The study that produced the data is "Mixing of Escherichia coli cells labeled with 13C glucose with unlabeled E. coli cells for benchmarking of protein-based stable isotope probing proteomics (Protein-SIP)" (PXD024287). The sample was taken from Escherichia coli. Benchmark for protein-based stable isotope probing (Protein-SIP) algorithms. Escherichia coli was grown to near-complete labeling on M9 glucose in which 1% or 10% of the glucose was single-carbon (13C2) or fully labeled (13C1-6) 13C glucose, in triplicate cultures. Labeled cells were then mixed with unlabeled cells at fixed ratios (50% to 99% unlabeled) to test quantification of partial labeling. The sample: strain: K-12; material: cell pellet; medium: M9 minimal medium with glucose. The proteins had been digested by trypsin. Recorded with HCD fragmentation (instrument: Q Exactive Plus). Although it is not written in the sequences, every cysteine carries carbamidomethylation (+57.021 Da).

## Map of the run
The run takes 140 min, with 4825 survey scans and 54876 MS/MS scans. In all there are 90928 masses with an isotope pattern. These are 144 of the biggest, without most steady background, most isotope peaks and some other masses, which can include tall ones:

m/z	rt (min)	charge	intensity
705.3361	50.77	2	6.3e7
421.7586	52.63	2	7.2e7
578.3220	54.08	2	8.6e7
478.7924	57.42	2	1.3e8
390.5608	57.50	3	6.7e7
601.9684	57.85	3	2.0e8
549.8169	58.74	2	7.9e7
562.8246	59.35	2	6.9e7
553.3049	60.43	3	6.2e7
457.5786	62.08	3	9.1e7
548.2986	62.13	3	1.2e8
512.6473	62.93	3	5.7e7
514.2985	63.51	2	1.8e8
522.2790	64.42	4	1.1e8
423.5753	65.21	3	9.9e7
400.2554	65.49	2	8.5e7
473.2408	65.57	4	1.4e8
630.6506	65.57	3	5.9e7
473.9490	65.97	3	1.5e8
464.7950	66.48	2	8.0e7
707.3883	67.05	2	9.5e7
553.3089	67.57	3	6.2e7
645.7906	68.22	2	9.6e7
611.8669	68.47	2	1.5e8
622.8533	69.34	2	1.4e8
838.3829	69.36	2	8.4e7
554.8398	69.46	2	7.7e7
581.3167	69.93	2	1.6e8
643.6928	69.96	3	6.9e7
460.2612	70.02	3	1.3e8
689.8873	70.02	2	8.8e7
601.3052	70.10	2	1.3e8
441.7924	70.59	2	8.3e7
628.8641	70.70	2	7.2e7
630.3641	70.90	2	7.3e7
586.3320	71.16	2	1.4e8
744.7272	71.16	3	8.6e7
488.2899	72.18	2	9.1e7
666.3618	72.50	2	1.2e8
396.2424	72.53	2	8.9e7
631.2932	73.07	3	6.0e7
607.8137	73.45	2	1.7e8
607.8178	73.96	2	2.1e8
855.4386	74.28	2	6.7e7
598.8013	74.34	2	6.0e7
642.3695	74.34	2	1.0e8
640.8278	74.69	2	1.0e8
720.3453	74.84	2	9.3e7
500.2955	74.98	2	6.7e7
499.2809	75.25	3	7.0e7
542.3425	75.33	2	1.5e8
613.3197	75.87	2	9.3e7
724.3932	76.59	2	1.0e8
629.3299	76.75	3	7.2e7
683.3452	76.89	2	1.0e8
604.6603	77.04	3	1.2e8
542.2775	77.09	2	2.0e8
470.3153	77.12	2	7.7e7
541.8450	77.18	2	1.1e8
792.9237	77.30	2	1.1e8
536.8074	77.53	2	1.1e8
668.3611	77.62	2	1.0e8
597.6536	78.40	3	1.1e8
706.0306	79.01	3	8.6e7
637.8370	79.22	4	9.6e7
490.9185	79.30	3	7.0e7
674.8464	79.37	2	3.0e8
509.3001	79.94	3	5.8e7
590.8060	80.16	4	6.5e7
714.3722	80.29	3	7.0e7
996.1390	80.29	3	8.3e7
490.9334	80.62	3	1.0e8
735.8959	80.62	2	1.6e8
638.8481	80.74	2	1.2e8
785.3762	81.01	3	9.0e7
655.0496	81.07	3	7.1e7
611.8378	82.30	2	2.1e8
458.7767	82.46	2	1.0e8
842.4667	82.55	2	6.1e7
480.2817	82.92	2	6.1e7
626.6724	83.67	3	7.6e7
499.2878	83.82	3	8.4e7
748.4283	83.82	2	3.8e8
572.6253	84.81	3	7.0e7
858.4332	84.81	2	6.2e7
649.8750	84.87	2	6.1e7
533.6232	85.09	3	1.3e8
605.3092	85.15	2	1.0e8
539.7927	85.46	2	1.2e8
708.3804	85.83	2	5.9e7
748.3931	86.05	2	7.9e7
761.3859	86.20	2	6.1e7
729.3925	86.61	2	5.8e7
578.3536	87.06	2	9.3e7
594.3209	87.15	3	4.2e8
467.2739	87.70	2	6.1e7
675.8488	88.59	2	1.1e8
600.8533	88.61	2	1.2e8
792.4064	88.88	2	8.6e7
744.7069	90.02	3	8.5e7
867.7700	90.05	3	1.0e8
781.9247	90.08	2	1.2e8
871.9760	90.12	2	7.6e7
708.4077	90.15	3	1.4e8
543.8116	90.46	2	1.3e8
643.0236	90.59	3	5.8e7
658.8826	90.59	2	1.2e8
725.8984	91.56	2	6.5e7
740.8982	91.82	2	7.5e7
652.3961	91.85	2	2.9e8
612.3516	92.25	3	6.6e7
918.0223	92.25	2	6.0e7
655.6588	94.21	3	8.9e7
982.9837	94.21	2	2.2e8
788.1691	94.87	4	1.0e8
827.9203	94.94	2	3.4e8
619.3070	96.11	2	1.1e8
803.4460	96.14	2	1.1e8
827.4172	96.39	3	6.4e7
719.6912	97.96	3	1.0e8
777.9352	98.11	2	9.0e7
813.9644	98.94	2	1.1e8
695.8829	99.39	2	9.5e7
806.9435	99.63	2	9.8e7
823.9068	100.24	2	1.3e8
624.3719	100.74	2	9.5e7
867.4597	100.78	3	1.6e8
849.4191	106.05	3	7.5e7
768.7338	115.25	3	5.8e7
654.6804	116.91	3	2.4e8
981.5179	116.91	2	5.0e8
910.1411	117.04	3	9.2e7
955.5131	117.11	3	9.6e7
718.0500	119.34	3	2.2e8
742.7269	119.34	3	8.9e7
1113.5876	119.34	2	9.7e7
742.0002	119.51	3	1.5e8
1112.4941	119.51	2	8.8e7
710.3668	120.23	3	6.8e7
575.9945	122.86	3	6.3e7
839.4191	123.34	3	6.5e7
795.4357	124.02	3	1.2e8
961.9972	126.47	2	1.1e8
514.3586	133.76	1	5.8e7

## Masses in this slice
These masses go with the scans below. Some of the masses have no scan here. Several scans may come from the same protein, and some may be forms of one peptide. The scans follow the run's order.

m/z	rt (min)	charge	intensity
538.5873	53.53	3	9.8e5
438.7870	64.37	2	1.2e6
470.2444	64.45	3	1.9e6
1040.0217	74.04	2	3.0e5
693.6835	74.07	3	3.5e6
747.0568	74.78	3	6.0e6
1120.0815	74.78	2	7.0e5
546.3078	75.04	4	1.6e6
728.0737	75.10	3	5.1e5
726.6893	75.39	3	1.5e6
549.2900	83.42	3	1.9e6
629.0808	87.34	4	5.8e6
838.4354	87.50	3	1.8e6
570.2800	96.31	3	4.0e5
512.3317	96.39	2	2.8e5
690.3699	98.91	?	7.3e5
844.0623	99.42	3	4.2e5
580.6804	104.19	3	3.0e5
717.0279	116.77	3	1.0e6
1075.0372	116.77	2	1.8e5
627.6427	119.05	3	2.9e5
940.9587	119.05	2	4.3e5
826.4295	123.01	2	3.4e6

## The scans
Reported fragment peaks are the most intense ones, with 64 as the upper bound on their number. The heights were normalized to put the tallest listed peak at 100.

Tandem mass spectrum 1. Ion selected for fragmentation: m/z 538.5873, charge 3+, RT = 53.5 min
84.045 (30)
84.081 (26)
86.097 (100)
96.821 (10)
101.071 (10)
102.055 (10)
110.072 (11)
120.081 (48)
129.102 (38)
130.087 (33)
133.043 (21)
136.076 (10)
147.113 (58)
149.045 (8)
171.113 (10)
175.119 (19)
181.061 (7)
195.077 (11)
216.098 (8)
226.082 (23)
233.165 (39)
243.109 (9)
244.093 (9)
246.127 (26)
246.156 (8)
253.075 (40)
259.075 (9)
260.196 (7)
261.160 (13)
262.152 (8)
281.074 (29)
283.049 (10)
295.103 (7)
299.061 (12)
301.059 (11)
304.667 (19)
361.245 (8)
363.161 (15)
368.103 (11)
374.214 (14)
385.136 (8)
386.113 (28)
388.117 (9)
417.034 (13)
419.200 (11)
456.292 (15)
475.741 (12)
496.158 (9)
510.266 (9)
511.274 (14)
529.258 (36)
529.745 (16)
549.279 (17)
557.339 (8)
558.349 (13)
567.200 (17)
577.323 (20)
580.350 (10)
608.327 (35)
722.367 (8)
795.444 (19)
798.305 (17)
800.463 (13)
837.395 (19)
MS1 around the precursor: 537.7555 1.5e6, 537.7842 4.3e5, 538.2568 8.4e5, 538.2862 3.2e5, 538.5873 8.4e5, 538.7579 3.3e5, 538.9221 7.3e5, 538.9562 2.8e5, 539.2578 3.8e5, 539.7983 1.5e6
Proposed peptide: ENCIFLDNPHQAR [very high, 99%]
Source protein: Type II NADH:quinone oxidoreductase (ndh, P00393)
Fragment ions: 84.045 [imm E-H2O] | 86.097 [imm L/I] | 101.071 [imm Q] | 102.055 [a1+] | 110.072 [imm H] | 120.081 [imm F] | 133.043 [imm C(cam)] | 175.119 [y1+] | 216.098 [a2+] | 226.082 [b2-H2O+] | 244.093 [b2+] | 246.156 [y2+] | 304.667 [y5++] | 374.214 [y3+] | 386.113 [b3-H2O+] | 419.200 [y7++] | 475.741 [y8++] | 511.274 [y4+] | 549.279 [y9++] | 608.327 [y5+] | 722.367 [y6+] | 837.395 [y7+]

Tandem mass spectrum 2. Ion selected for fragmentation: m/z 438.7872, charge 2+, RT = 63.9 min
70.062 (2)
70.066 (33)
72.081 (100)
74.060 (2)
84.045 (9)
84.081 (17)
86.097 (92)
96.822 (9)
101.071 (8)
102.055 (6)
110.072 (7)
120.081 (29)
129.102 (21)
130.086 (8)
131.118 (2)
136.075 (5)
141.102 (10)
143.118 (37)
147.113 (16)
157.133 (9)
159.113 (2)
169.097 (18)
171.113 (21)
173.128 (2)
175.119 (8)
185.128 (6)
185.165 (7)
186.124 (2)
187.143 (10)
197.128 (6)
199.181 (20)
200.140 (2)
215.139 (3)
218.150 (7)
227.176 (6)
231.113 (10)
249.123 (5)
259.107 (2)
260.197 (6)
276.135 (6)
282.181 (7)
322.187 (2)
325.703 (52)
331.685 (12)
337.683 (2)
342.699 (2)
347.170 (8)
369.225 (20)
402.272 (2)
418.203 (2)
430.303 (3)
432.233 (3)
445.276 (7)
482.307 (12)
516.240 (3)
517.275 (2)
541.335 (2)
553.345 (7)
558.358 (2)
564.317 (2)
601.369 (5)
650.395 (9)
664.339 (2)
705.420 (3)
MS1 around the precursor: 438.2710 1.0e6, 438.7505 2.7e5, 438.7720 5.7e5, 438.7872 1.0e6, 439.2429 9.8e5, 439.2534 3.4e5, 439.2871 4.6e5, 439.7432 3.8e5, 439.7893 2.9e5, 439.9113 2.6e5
Proposed peptide: ILPALPPR [very high, 99%]
Source protein: Type II NADH:quinone oxidoreductase (ndh, P00393)
Fragment ions: 70.066 [imm P] | 86.097 [imm L/I] | 175.119 [y1+] | 199.181 [a2+] | 227.176 [b2+] | 282.181 [LPA internal] | 325.703 [y6++] | 369.225 [y3+] | 482.307 [y4+] | 553.345 [y5+] | 650.395 [y6+]

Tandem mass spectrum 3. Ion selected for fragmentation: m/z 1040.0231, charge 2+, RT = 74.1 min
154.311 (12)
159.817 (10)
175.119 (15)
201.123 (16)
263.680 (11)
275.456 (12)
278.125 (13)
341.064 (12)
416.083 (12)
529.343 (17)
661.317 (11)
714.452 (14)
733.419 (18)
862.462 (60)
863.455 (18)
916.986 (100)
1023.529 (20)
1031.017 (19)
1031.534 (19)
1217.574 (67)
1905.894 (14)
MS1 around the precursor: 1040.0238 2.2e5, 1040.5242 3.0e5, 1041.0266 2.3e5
Proposed peptide: MDSTLISTRPDEGTLSLSR [high, 90%]
Source protein: Shikimate transporter (shiA, P76350)
Fragment ions: 175.119 [y1+] | 201.123 [IS internal] | 661.317 [b6+] | 733.419 [y7+] | 862.462 [y8+] | 916.986 [y17++] | 1031.017 [precursor-H2O++] | 1217.574 [b11+]

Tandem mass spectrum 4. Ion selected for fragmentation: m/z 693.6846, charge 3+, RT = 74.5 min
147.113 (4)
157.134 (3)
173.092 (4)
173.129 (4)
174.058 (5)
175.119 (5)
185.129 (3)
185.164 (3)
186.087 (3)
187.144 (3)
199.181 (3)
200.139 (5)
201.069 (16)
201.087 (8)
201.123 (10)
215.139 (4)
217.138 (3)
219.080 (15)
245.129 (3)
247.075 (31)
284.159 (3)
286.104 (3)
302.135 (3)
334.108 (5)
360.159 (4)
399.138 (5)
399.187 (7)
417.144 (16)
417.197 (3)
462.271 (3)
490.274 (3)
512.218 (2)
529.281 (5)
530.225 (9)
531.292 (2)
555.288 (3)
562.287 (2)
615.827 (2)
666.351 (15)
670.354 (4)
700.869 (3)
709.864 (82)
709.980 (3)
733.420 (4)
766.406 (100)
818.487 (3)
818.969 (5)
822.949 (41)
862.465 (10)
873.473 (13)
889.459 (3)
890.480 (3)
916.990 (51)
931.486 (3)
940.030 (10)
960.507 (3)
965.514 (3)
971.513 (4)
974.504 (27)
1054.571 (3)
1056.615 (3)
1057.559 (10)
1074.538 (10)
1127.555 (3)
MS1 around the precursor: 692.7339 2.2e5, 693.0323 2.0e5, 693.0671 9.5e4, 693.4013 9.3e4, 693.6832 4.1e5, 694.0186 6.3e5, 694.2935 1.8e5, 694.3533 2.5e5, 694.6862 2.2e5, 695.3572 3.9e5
The same neutral mass as scan 3, at another charge and at about the same time. The peaks in common include scan 3's y1+, y7+, y8+ and y17++.
Proposed peptide: MDSTLISTRPDEGTLSLSR [very high, 99%]
Source protein: Shikimate transporter (shiA, P76350)
Fragment ions: 173.129 [IS-CO internal] | 175.119 [y1+] | 187.144 [TL-CO internal] | 201.123 [IS internal] | 215.139 [TL internal] | 219.080 [a2+] | 247.075 [b2+] | 334.108 [b3+] | 417.144 [b4-H2O+] | 417.197 [DSTL internal] | 462.271 [y4+] | 530.225 [b5-H2O+] | 615.827 [y11++] | 666.351 [y12++] | 709.864 [y13++] | 733.420 [y7+] | 766.406 [y14++] | 822.949 [y15++] | 862.465 [y8+] | 873.473 [y16++] | 916.990 [y17++] | 974.504 [y18++] | 1074.538 [y10+]

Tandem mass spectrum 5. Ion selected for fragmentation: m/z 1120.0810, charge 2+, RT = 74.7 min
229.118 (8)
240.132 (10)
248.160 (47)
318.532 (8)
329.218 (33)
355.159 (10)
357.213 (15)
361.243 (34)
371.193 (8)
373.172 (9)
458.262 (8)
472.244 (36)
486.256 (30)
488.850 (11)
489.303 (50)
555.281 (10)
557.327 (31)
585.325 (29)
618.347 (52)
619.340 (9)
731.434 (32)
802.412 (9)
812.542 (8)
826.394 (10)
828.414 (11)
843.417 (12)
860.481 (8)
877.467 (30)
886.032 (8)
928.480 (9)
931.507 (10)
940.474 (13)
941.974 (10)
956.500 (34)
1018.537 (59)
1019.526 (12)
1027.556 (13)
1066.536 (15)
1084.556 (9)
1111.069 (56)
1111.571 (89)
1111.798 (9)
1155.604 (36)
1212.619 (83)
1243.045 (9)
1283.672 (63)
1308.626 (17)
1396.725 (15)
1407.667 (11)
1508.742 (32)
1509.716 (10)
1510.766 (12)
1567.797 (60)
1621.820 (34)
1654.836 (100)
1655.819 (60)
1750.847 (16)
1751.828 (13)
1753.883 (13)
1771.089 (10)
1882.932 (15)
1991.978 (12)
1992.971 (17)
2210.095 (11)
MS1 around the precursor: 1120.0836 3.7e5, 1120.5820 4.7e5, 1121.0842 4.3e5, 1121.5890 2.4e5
Proposed peptide: LSGVEVSGNLAGHSAEIEQLTK [very high, 99%]
Source protein: Outer membrane protein assembly factor BamA (bamA, P0A942)
Fragment ions: 229.118 [VE internal] | 240.132 [b3-H2O+] | 248.160 [y2+] | 329.218 [a4+] | 357.213 [b4+] | 361.243 [y3+] | 371.193 [IEQ internal] | 373.172 [SGVE internal] | 458.262 [a5+] | 486.256 [b5+] | 489.303 [y4+] | 557.327 [a6+] | 585.325 [b6+] | 618.347 [y5+] | 731.434 [y6+] | 802.412 [b17-H2O++] | 826.394 [b9-NH3+] | 843.417 [b9+] | 860.481 [y7+] | 877.467 [y17++] | 931.507 [y8+] | 941.974 [y18++] | 956.500 [b10+] | 1018.537 [y9+] | 1027.556 [b11+] | 1066.536 [b12-H2O+] | 1084.556 [b12+] | 1111.069 [precursor-H2O++] | 1111.571 [precursor-NH3++] | 1155.604 [y10+] | 1212.619 [y11+] | 1283.672 [y12+] | 1396.725 [y13+] | 1508.742 [b16+] | 1510.766 [y14+] | 1567.797 [y15+] | 1621.820 [b17+] | 1654.836 [y16+] | 1750.847 [b18+] | 1753.883 [y17+] | 1882.932 [y18+] | 1991.978 [b20+] | 1992.971 [b20+ isotope]

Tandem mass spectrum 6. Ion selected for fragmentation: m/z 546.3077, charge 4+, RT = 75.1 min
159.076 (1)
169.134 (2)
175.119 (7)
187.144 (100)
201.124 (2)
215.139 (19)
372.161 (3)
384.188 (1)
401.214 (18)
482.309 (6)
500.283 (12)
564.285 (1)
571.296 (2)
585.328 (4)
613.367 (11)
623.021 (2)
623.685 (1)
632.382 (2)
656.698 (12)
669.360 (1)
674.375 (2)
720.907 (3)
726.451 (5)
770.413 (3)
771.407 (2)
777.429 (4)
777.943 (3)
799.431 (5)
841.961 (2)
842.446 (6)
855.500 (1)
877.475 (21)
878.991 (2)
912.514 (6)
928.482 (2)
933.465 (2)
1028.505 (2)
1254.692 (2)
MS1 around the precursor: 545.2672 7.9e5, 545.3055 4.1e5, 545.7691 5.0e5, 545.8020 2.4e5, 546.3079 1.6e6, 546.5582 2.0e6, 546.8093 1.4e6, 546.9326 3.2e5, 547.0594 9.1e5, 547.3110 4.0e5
Proposed peptide: TITIAELRDEKGELLVPER [very high, 99%]
Source protein: Type II NADH:quinone oxidoreductase (ndh, P00393)
Fragment ions: 175.119 [y1+] | 187.144 [a2+] | 215.139 [b2+] | 384.188 [y3-NH3+] | 401.214 [y3+] | 500.283 [y4+] | 585.328 [y10++] | 613.367 [y5+] | 623.021 [y16+++] | 656.698 [y17+++] | 726.451 [y6+] | 777.429 [y13++] | 855.500 [y7+] | 877.475 [y15++] | 912.514 [y8+]

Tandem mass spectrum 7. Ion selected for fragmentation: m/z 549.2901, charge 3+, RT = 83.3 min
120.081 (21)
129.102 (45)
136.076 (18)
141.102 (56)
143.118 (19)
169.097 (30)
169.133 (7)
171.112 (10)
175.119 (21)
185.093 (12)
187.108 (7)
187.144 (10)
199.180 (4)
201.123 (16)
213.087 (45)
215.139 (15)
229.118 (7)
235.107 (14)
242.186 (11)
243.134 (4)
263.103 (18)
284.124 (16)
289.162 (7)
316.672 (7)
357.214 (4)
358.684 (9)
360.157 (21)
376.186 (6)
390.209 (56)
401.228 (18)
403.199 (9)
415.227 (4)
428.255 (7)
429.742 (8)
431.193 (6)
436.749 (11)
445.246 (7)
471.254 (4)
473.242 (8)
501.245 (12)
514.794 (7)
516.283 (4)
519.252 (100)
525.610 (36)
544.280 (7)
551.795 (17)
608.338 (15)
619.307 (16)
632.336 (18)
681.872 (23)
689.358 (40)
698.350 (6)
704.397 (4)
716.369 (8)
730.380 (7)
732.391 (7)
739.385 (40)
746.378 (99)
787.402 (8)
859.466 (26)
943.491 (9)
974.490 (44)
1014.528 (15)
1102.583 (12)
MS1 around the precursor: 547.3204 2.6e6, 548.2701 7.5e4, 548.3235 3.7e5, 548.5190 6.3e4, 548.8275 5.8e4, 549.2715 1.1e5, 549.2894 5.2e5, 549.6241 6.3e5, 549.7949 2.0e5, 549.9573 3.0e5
Proposed peptide: APDFLKDIGGLETNR [very high, 99%]
Source protein: Type II NADH:quinone oxidoreductase (ndh, P00393)
Fragment ions: 120.081 [imm F] | 141.102 [a2+] | 143.118 [IG-CO internal] | 169.097 [b2+] | 171.112 [IG internal] | 175.119 [y1+] | 185.093 [PD-CO internal] | 201.123 [DI-CO internal] | 213.087 [PD internal] | 215.139 [LE-CO internal] | 229.118 [DI internal] | 235.107 [DF-CO internal] | 242.186 [LK internal] | 243.134 [LE internal] | 263.103 [DF internal] | 284.124 [b3+] | 289.162 [y2+] | 316.672 [y5++] | 357.214 [LKD internal] | 360.157 [PDF internal] | 376.186 [DFL internal] | 390.209 [y3+] | 403.199 [a4+] | 431.193 [b4+] | 473.242 [PDFL internal] | 501.245 [y4-H2O+] | 516.283 [a5+] | 519.252 [y4+] | 525.610 [y14+++] | 544.280 [b5+] | 551.795 [y10++] | 608.338 [y11++] | 632.336 [y5+] | 681.872 [y12++] | 689.358 [y6+] | 730.380 [y13-H2O++] | 739.385 [y13++] | 746.378 [y7+] | 787.402 [b7+] | 859.466 [y8+] | 974.490 [y9+] | 1014.528 [b10+] | 1102.583 [y10+]

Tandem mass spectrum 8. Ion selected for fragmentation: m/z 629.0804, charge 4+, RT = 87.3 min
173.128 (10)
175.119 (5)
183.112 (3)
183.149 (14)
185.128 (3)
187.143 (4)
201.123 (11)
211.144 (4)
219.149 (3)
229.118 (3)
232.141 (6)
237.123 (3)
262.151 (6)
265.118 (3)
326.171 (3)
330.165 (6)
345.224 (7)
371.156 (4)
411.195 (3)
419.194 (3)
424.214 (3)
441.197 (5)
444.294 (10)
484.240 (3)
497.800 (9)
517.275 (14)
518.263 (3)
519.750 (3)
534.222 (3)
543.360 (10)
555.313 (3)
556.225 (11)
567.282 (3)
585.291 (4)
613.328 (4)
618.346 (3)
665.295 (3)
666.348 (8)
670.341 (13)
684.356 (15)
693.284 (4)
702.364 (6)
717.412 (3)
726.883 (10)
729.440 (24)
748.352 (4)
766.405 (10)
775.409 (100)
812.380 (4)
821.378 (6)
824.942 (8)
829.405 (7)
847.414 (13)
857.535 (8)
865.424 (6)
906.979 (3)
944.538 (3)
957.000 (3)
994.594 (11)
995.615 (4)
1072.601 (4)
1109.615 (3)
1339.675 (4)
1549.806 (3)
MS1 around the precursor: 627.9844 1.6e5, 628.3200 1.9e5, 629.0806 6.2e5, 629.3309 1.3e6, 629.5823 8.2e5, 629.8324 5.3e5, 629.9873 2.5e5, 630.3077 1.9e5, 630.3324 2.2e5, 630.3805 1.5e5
Proposed peptide: VTLDTATYVPIDDDHKWVVLGR [very high, 99%]
Source protein: Outer membrane protein assembly factor BamA (bamA, P0A942)
Fragment ions: 173.128 [a2+] | 175.119 [y1+] | 183.112 [b2-H2O+] | 183.149 [PI-CO internal] | 201.123 [b2+] | 211.144 [PI internal] | 229.118 [LD internal] | 232.141 [y2+] | 237.123 [TY-CO internal] | 265.118 [TY internal] | 326.171 [PID internal] | 330.165 [TLD internal] | 345.224 [y3+] | 441.197 [PIDD internal] | 444.294 [y4+] | 497.800 [y8++] | 517.275 [y13+++] | 543.360 [y5+] | 555.313 [y9++] | 556.225 [PIDDD internal] | 670.341 [y11++] | 684.356 [b7-H2O+] | 693.284 [PIDDDH internal] | 702.364 [b7+] | 726.883 [y12++] | 729.440 [y6+] | 766.405 [y13-H2O++] | 775.409 [y13++] | 824.942 [y14++] | 847.414 [b8-H2O+] | 857.535 [y7+] | 865.424 [b8+] | 957.000 [y16++] | 994.594 [y8+] | 1109.615 [y9+] | 1339.675 [y11+] | 1549.806 [y13+]

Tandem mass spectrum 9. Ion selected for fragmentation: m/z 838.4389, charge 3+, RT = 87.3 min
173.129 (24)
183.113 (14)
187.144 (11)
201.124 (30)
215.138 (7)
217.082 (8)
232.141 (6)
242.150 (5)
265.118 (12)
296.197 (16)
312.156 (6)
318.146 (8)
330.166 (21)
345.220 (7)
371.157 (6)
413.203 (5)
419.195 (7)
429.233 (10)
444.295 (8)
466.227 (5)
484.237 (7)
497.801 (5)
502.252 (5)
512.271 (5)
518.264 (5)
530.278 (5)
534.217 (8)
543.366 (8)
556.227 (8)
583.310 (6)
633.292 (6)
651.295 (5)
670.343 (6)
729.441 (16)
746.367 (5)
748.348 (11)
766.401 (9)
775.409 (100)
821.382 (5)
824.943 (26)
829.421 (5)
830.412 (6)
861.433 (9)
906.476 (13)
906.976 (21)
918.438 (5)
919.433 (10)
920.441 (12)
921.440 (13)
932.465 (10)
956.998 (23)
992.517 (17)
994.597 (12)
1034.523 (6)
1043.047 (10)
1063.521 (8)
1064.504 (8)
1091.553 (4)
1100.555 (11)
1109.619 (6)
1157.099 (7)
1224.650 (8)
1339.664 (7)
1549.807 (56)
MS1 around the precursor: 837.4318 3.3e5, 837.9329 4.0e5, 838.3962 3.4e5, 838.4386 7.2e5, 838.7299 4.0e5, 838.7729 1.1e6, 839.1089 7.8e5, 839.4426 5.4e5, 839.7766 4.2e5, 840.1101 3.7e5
The same neutral mass as scan 8, at another charge and at about the same time. Recurring here: that scan's y8++, y9+, y11+, y11++, y13+, y13++, y14++ and y16++.
Proposed peptide: VTLDTATYVPIDDDHKWVVLGR [very high, 99%]
Source protein: Outer membrane protein assembly factor BamA (bamA, P0A942)
Fragment ions: 173.129 [a2+] | 183.113 [b2-H2O+] | 187.144 [TL-CO internal] | 201.124 [b2+] | 215.138 [TL internal] | 217.082 [DT internal] | 232.141 [y2+] | 265.118 [TY internal] | 296.197 [b3-H2O+] | 312.156 [TLD-H2O internal] | 330.166 [TLD internal] | 345.220 [y3+] | 429.233 [b4+] | 444.295 [y4+] | 497.801 [y8++] | 512.271 [b5-H2O+] | 530.278 [b5+] | 543.366 [y5+] | 556.227 [PIDDD internal] | 583.310 [b6-H2O+] | 670.343 [y11++] | 729.441 [y6+] | 766.401 [y13-H2O++] | 775.409 [y13++] | 824.943 [y14++] | 906.476 [y15++] | 906.976 [y15++ isotope] | 956.998 [y16++] | 992.517 [y17++] | 994.597 [y8+] | 1034.523 [y18-NH3++] | 1043.047 [y18++] | 1091.553 [y19-H2O++] | 1100.555 [y19++] | 1109.619 [y9+] | 1157.099 [y20++] | 1224.650 [y10+] | 1339.664 [y11+] | 1549.807 [y13+]

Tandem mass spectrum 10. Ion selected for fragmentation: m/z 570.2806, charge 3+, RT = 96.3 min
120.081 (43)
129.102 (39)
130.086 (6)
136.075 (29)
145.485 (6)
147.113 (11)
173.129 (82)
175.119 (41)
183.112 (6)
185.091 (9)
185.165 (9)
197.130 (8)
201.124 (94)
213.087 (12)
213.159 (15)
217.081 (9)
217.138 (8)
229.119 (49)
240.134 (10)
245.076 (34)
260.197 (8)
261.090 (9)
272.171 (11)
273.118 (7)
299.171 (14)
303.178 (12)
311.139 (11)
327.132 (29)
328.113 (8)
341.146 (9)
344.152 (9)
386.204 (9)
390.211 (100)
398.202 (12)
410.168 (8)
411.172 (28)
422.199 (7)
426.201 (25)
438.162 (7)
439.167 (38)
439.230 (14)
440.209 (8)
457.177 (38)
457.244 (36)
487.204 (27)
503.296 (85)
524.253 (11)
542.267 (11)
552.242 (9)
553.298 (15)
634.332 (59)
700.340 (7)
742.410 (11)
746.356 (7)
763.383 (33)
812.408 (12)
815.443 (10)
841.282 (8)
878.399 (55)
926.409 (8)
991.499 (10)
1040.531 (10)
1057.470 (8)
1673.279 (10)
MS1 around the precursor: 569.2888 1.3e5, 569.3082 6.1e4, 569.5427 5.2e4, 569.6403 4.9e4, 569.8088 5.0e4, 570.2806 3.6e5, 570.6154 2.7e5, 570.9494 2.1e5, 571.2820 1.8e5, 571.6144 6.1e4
Proposed peptide: TVLGSMELDEMLSQR [very high, 99%]
Source protein: Protein QmcA (qmcA, P0AA55)
Fragment ions: 173.129 [a2+] | 175.119 [y1+] | 183.112 [b2-H2O+] | 185.165 [VL-CO internal] | 201.124 [b2+] | 213.159 [VL internal] | 217.081 [DE-CO internal] | 229.119 [LD internal] | 245.076 [DE internal] | 261.090 [ME internal] | 303.178 [y2+] | 390.211 [y3+] | 487.204 [ELDE internal] | 503.296 [y4+] | 634.332 [y5+] | 700.340 [b7-H2O+] | 746.356 [y6-NH3+] | 763.383 [y6+] | 878.399 [y7+] | 991.499 [y8+] | 1057.470 [b10-H2O+]

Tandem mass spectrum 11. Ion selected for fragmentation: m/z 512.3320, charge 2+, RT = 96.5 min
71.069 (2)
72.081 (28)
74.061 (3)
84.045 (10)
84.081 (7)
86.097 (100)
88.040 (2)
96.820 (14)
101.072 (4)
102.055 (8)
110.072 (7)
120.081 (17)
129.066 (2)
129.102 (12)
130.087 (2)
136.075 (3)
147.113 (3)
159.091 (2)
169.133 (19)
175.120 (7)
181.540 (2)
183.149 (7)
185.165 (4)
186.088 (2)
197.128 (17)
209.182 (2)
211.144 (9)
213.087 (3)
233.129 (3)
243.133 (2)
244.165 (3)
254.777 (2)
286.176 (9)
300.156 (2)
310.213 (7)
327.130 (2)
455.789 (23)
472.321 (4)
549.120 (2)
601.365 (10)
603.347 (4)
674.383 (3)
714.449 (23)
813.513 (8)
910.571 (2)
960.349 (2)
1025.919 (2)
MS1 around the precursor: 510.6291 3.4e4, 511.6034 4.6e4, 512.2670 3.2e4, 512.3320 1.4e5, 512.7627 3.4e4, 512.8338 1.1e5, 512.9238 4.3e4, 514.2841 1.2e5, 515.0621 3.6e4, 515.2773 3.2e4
Proposed peptide: IPVIEALLR [very high, 99%]
Source protein: Shikimate transporter (shiA, P76350)
Fragment ions: 72.081 [imm V] | 84.045 [imm E-H2O] | 86.097 [imm L/I] | 102.055 [imm E] | 169.133 [PV-CO internal] | 175.120 [y1+] | 183.149 [a2+] | 197.128 [PV internal] | 211.144 [b2+] | 243.133 [IE internal] | 310.213 [b3+] | 455.789 [y8++] | 472.321 [y4+] | 601.365 [y5+] | 714.449 [y6+] | 813.513 [y7+] | 910.571 [y8+]

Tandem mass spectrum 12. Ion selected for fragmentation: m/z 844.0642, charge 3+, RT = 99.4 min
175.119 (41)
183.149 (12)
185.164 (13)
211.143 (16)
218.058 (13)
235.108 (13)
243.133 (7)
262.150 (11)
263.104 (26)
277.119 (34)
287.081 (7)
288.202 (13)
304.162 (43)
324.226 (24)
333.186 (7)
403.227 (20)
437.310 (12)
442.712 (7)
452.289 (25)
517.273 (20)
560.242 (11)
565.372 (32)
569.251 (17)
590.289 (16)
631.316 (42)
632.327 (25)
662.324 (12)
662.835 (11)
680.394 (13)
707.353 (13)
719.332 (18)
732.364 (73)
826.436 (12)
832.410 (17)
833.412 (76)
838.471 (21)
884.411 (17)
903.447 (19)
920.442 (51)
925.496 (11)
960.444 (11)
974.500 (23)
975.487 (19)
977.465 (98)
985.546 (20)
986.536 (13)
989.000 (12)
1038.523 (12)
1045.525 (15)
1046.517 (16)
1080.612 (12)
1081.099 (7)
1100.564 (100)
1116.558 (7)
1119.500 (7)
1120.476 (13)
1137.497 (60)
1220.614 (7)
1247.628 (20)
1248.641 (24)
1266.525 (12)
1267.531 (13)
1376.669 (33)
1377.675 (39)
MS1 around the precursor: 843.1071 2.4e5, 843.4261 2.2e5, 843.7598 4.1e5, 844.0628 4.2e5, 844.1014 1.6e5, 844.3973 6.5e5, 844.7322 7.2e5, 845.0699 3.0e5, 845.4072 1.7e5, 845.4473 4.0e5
Proposed peptide: no confident match

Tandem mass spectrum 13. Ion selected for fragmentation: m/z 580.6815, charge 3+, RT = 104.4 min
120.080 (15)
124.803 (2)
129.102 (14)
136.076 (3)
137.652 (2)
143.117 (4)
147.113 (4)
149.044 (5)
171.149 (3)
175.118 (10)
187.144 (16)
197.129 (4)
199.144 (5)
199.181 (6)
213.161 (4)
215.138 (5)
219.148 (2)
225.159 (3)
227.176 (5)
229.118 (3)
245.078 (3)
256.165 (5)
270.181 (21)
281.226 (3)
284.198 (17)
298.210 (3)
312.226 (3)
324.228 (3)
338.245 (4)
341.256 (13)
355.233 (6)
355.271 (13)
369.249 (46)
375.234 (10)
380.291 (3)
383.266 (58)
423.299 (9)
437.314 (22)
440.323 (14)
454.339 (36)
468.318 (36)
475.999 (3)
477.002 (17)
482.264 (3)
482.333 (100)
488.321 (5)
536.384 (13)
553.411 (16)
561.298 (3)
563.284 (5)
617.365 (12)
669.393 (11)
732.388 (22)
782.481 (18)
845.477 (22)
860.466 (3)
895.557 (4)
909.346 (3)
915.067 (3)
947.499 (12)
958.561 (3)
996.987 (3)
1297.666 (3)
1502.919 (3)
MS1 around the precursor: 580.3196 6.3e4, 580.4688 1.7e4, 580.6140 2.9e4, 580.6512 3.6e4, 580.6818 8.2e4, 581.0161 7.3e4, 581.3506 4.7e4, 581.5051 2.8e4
Proposed peptide: KELLGQLLLDEIVTR [very high, 99%]
Source protein: Coenzyme A biosynthesis bifunctional protein CoaBC (coaBC, P0ABQ0)
Fragment ions: 175.118 [y1+] | 375.234 [y3+] | 488.321 [y4+] | 617.365 [y5+] | 669.393 [b6+] | 732.388 [y6+] | 782.481 [b7+] | 845.477 [y7+] | 895.557 [b8+] | 958.561 [y8+]

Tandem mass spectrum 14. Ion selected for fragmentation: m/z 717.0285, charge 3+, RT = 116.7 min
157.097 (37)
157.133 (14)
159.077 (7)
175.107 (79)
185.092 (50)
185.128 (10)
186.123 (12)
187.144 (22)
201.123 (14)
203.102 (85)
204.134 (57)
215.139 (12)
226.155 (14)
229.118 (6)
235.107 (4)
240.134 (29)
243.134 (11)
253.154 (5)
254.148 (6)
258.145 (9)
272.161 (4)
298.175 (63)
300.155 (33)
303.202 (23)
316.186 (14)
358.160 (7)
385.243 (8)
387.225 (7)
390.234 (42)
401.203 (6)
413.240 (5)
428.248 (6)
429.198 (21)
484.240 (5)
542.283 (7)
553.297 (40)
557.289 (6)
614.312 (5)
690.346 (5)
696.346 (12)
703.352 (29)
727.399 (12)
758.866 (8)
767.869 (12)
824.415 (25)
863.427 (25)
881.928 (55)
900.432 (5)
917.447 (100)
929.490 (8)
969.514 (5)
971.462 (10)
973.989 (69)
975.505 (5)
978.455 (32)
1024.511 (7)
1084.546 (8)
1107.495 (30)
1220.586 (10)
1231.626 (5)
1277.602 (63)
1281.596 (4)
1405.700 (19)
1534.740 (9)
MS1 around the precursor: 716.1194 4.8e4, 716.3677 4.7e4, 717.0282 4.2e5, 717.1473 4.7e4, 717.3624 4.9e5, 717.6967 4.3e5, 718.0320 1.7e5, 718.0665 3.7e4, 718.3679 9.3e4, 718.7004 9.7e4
Proposed peptide: TTIADIEKGLEDFYYSVGK [very high, 99%]
Source protein: Outer membrane protein assembly factor BamA (bamA, P0A942)
Fragment ions: 157.097 [VG internal] | 157.133 [IA-CO internal] | 175.107 [a2+] | 185.092 [b2-H2O+] | 185.128 [IA internal] | 186.123 [y2-H2O+] | 187.144 [TI-CO internal] | 201.123 [DI-CO internal] | 203.102 [b2+] | 204.134 [y2+] | 215.139 [TI internal] | 229.118 [DI internal] | 240.134 [EK-H2O internal] | 243.134 [IE internal] | 258.145 [EK internal] | 298.175 [b3-H2O+] | 300.155 [IAD internal] | 303.202 [y3+] | 316.186 [b3+] | 358.160 [DIE internal] | 387.225 [b4+] | 390.234 [y4+] | 401.203 [TIAD internal] | 413.240 [IADI internal] | 428.248 [IEKG internal] | 429.198 [ADIE internal] | 484.240 [b5-H2O+] | 553.297 [y5+] | 703.352 [y12++] | 758.866 [y13-H2O++] | 767.869 [y13++] | 824.415 [y14++] | 863.427 [y7+] | 881.928 [y15++] | 917.447 [y16++] | 929.490 [b9+] | 973.989 [y17++] | 978.455 [y8+] | 1024.511 [y18++] | 1107.495 [y9+] | 1220.586 [y10+] | 1277.602 [y11+] | 1405.700 [y12+] | 1534.740 [y13+]

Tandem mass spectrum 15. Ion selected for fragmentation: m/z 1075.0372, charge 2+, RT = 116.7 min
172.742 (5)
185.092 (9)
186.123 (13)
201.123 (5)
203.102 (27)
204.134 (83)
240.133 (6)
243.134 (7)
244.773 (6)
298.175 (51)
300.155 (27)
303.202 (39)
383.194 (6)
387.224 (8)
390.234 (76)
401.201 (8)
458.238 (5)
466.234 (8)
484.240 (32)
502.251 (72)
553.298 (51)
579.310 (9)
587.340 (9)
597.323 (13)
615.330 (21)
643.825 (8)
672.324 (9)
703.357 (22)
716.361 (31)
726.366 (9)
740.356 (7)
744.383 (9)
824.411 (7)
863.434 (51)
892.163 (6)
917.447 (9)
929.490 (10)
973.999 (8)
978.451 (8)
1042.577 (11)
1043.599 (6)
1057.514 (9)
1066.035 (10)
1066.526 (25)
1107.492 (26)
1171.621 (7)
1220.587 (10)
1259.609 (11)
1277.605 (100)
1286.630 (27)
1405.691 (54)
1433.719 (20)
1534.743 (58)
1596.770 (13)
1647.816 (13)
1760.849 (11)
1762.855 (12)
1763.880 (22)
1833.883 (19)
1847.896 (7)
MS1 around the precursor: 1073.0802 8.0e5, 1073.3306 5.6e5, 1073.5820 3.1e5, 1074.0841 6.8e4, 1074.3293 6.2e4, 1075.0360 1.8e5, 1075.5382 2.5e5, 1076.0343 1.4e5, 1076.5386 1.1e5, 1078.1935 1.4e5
The same neutral mass as scan 14, at another charge and at about the same time. The peaks in common include that scan's y10+, y11+, y12+, y12++, y13+, y14++, y16++ and y17++.
Proposed peptide: TTIADIEKGLEDFYYSVGK [very high, 99%]
Source protein: Outer membrane protein assembly factor BamA (bamA, P0A942)
Fragment ions: 185.092 [b2-H2O+] | 186.123 [y2-H2O+] | 203.102 [b2+] | 204.134 [y2+] | 243.134 [IE internal] | 298.175 [b3-H2O+] | 300.155 [IAD internal] | 303.202 [y3+] | 387.224 [b4+] | 390.234 [y4+] | 401.201 [TIAD internal] | 484.240 [b5-H2O+] | 502.251 [b5+] | 553.298 [y5+] | 587.340 [a6+] | 597.323 [b6-H2O+] | 615.330 [b6+] | 643.825 [b12++] | 703.357 [y12++] | 716.361 [y6+] | 726.366 [b7-H2O+] | 744.383 [b7+] | 824.411 [y14++] | 863.434 [y7+] | 917.447 [y16++] | 929.490 [b9+] | 973.999 [y17++] | 978.451 [y8+] | 1042.577 [b10+] | 1066.035 [precursor-H2O++] | 1066.526 [precursor-NH3++] | 1107.492 [y9+] | 1171.621 [b11+] | 1220.587 [y10+] | 1259.609 [y11-H2O+] | 1277.605 [y11+] | 1286.630 [b12+] | 1405.691 [y12+] | 1433.719 [b13+] | 1534.743 [y13+] | 1596.770 [b14+] | 1647.816 [y14+] | 1762.855 [y15+] | 1833.883 [y16+]

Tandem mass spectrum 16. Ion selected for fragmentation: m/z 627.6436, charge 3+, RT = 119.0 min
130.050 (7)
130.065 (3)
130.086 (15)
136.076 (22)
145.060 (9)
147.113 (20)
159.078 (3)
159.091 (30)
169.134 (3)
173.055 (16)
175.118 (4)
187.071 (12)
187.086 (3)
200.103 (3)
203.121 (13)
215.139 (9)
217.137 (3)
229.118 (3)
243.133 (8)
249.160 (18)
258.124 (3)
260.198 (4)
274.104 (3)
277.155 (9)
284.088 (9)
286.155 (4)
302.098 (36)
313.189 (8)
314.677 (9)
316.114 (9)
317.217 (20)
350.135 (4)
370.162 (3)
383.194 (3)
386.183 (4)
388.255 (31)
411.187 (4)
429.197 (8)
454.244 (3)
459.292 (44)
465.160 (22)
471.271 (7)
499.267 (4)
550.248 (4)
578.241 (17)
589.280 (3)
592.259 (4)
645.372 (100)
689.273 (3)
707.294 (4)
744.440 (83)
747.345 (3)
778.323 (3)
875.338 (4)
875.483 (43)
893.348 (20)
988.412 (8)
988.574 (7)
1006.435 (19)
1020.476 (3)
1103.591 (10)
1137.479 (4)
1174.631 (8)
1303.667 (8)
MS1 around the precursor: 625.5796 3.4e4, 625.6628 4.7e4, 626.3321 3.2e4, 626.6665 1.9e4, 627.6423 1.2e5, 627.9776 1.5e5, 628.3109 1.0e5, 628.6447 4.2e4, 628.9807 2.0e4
Proposed peptide: DGEYIEADLMVWAAGIK [very high, 99%]
Source protein: Type II NADH:quinone oxidoreductase (ndh, P00393)
Fragment ions: 130.086 [y1-NH3+] | 136.076 [imm Y] | 145.060 [a2+] | 147.113 [y1+] | 159.078 [GE-CO internal] | 159.091 [imm W] | 173.055 [b2+] | 187.071 [GE internal] | 200.103 [AAG internal] | 215.139 [IE-CO internal] | 229.118 [DL internal] | 243.133 [IE internal] | 249.160 [YI-CO internal] | 258.124 [WA internal] | 260.198 [y2+] | 274.104 [a3+] | 277.155 [YI internal] | 284.088 [b3-H2O+] | 286.155 [VW internal] | 302.098 [b3+] | 313.189 [AAGI internal] | 314.677 [y6-NH3++] | 316.114 [EAD internal] | 317.217 [y3+] | 350.135 [GEY internal] | 386.183 [WAAG internal] | 388.255 [y4+] | 429.197 [IEAD internal] | 459.292 [y5+] | 465.160 [b4+] | 550.248 [a5+] | 578.241 [b5+] | 645.372 [y6+] | 689.273 [b6-H2O+] | 707.294 [b6+] | 744.440 [y7+] | 778.323 [b7+] | 875.338 [b8-H2O+] | 875.483 [y8+] | 893.348 [b8+] | 988.412 [b9-H2O+] | 988.574 [y9+] | 1006.435 [b9+] | 1103.591 [y10+] | 1137.479 [b10+] | 1174.631 [y11+] | 1303.667 [y12+]

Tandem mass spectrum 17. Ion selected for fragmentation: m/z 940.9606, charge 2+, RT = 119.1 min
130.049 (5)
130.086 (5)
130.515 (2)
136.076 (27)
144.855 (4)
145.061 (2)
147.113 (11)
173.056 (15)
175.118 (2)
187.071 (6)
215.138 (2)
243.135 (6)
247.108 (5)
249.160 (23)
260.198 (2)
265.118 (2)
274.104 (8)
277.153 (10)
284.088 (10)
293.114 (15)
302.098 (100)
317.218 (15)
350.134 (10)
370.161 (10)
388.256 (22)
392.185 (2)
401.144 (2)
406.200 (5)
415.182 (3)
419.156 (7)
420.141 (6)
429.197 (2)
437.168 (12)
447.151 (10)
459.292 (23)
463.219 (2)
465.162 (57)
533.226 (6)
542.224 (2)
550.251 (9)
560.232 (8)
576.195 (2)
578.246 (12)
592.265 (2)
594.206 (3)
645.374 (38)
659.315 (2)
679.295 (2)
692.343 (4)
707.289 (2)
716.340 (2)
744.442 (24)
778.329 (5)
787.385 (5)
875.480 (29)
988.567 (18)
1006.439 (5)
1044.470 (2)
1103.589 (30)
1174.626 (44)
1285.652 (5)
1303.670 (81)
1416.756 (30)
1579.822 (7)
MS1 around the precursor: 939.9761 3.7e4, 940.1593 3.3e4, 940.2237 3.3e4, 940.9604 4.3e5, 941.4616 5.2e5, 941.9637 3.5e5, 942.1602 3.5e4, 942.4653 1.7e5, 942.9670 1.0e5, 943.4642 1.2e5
Same neutral mass as scan 16, at another charge and at about the same time. The peaks in common include scan 16's y5+, y6+, y7+, y8+, y9+, y10+, y11+ and y12+.
Proposed peptide: DGEYIEADLMVWAAGIK [very high, 99%]
Source protein: Type II NADH:quinone oxidoreductase (ndh, P00393)
Fragment ions: 130.086 [y1-NH3+] | 136.076 [imm Y] | 145.061 [a2+] | 147.113 [y1+] | 173.056 [b2+] | 187.071 [GE internal] | 215.138 [IE-CO internal] | 243.135 [IE internal] | 249.160 [YI-CO internal] | 260.198 [y2+] | 265.118 [EY-CO internal] | 274.104 [a3+] | 277.153 [YI internal] | 284.088 [b3-H2O+] | 293.114 [EY internal] | 302.098 [b3+] | 317.218 [y3+] | 350.134 [GEY internal] | 388.256 [y4+] | 406.200 [EYI internal] | 429.197 [IEAD internal] | 437.168 [a4+] | 447.151 [b4-H2O+] | 459.292 [y5+] | 463.219 [GEYI internal] | 465.162 [b4+] | 550.251 [a5+] | 560.232 [b5-H2O+] | 578.246 [b5+] | 645.374 [y6+] | 679.295 [a6+] | 707.289 [b6+] | 744.442 [y7+] | 778.329 [b7+] | 875.480 [y8+] | 988.567 [y9+] | 1006.439 [b9+] | 1103.589 [y10+] | 1174.626 [y11+] | 1285.652 [y12-H2O+] | 1303.670 [y12+] | 1416.756 [y13+] | 1579.822 [y14+]

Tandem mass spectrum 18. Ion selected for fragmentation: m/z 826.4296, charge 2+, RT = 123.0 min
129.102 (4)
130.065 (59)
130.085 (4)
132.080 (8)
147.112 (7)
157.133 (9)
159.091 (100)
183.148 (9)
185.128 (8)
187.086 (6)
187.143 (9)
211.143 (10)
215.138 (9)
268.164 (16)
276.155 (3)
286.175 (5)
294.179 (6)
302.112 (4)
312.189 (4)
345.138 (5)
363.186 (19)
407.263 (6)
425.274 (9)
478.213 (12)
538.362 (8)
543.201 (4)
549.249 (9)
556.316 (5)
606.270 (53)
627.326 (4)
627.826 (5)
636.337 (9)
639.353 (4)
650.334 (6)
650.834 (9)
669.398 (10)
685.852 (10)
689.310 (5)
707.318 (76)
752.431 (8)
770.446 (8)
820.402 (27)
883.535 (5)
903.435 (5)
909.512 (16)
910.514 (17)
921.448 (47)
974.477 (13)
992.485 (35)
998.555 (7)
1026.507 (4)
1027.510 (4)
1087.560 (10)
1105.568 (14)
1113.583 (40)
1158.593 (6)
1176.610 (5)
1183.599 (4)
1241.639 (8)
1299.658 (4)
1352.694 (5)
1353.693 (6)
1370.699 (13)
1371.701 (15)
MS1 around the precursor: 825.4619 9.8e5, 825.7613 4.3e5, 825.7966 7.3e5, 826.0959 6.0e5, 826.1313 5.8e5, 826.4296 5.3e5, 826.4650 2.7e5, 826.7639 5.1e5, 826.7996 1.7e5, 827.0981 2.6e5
Proposed peptide: QLAAANIFPGDM(+15.99)LFK [low, 55%]
Source protein: Isocitrate dehydrogenase kinase/phosphatase (aceK, Q8X607), if the peptide is right
Fragment ions: 129.102 [y1-H2O+] | 130.085 [y1-NH3+] | 147.112 [y1+] | 294.179 [y2+] | 407.263 [y3+]

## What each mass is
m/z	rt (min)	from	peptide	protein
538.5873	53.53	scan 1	ENCIFLDNPHQAR	ndh
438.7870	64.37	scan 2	ILPALPPR	ndh
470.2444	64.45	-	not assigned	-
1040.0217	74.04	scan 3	MDSTLISTRPDEGTLSLSR	shiA
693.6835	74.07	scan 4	MDSTLISTRPDEGTLSLSR	shiA
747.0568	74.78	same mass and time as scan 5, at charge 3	LSGVEVSGNLAGHSAEIEQLTK	bamA
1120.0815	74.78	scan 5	LSGVEVSGNLAGHSAEIEQLTK	bamA
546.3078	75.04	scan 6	TITIAELRDEKGELLVPER	ndh
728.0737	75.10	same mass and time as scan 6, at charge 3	TITIAELRDEKGELLVPER	ndh
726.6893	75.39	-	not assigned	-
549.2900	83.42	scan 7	APDFLKDIGGLETNR	ndh
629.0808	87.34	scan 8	VTLDTATYVPIDDDHKWVVLGR	bamA
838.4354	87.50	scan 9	VTLDTATYVPIDDDHKWVVLGR	bamA
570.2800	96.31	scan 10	TVLGSMELDEMLSQR	qmcA
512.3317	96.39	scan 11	IPVIEALLR	shiA
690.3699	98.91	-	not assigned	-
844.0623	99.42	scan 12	not assigned	-
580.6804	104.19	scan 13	KELLGQLLLDEIVTR	coaBC
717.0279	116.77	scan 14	TTIADIEKGLEDFYYSVGK	bamA
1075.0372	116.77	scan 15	TTIADIEKGLEDFYYSVGK	bamA
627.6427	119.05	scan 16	DGEYIEADLMVWAAGIK	ndh
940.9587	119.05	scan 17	DGEYIEADLMVWAAGIK	ndh
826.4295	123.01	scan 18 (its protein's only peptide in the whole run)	QLAAANIFPGDM(+15.99)LFK (uncertain)	aceK, if the peptide is right (rests on one peptide)

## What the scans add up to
- Scans 1, 2, 6, 7, 16 and 17: 5 peptides of Type II NADH:quinone oxidoreductase (ndh, P00393). These scans cover residues 93-111, 136-148, 220-227 and 261-292 of its 434 residues.
- Scans 3, 4 and 11: 2 peptides of Shikimate transporter (shiA, P76350). These scans cover residues 1-19 and 239-247 of its 438 residues.
- Scans 5, 8, 9, 14 and 15: 3 peptides of Outer membrane protein assembly factor BamA (bamA, P0A942). These scans cover residues 128-146, 268-289 and 611-632 of its 810 residues.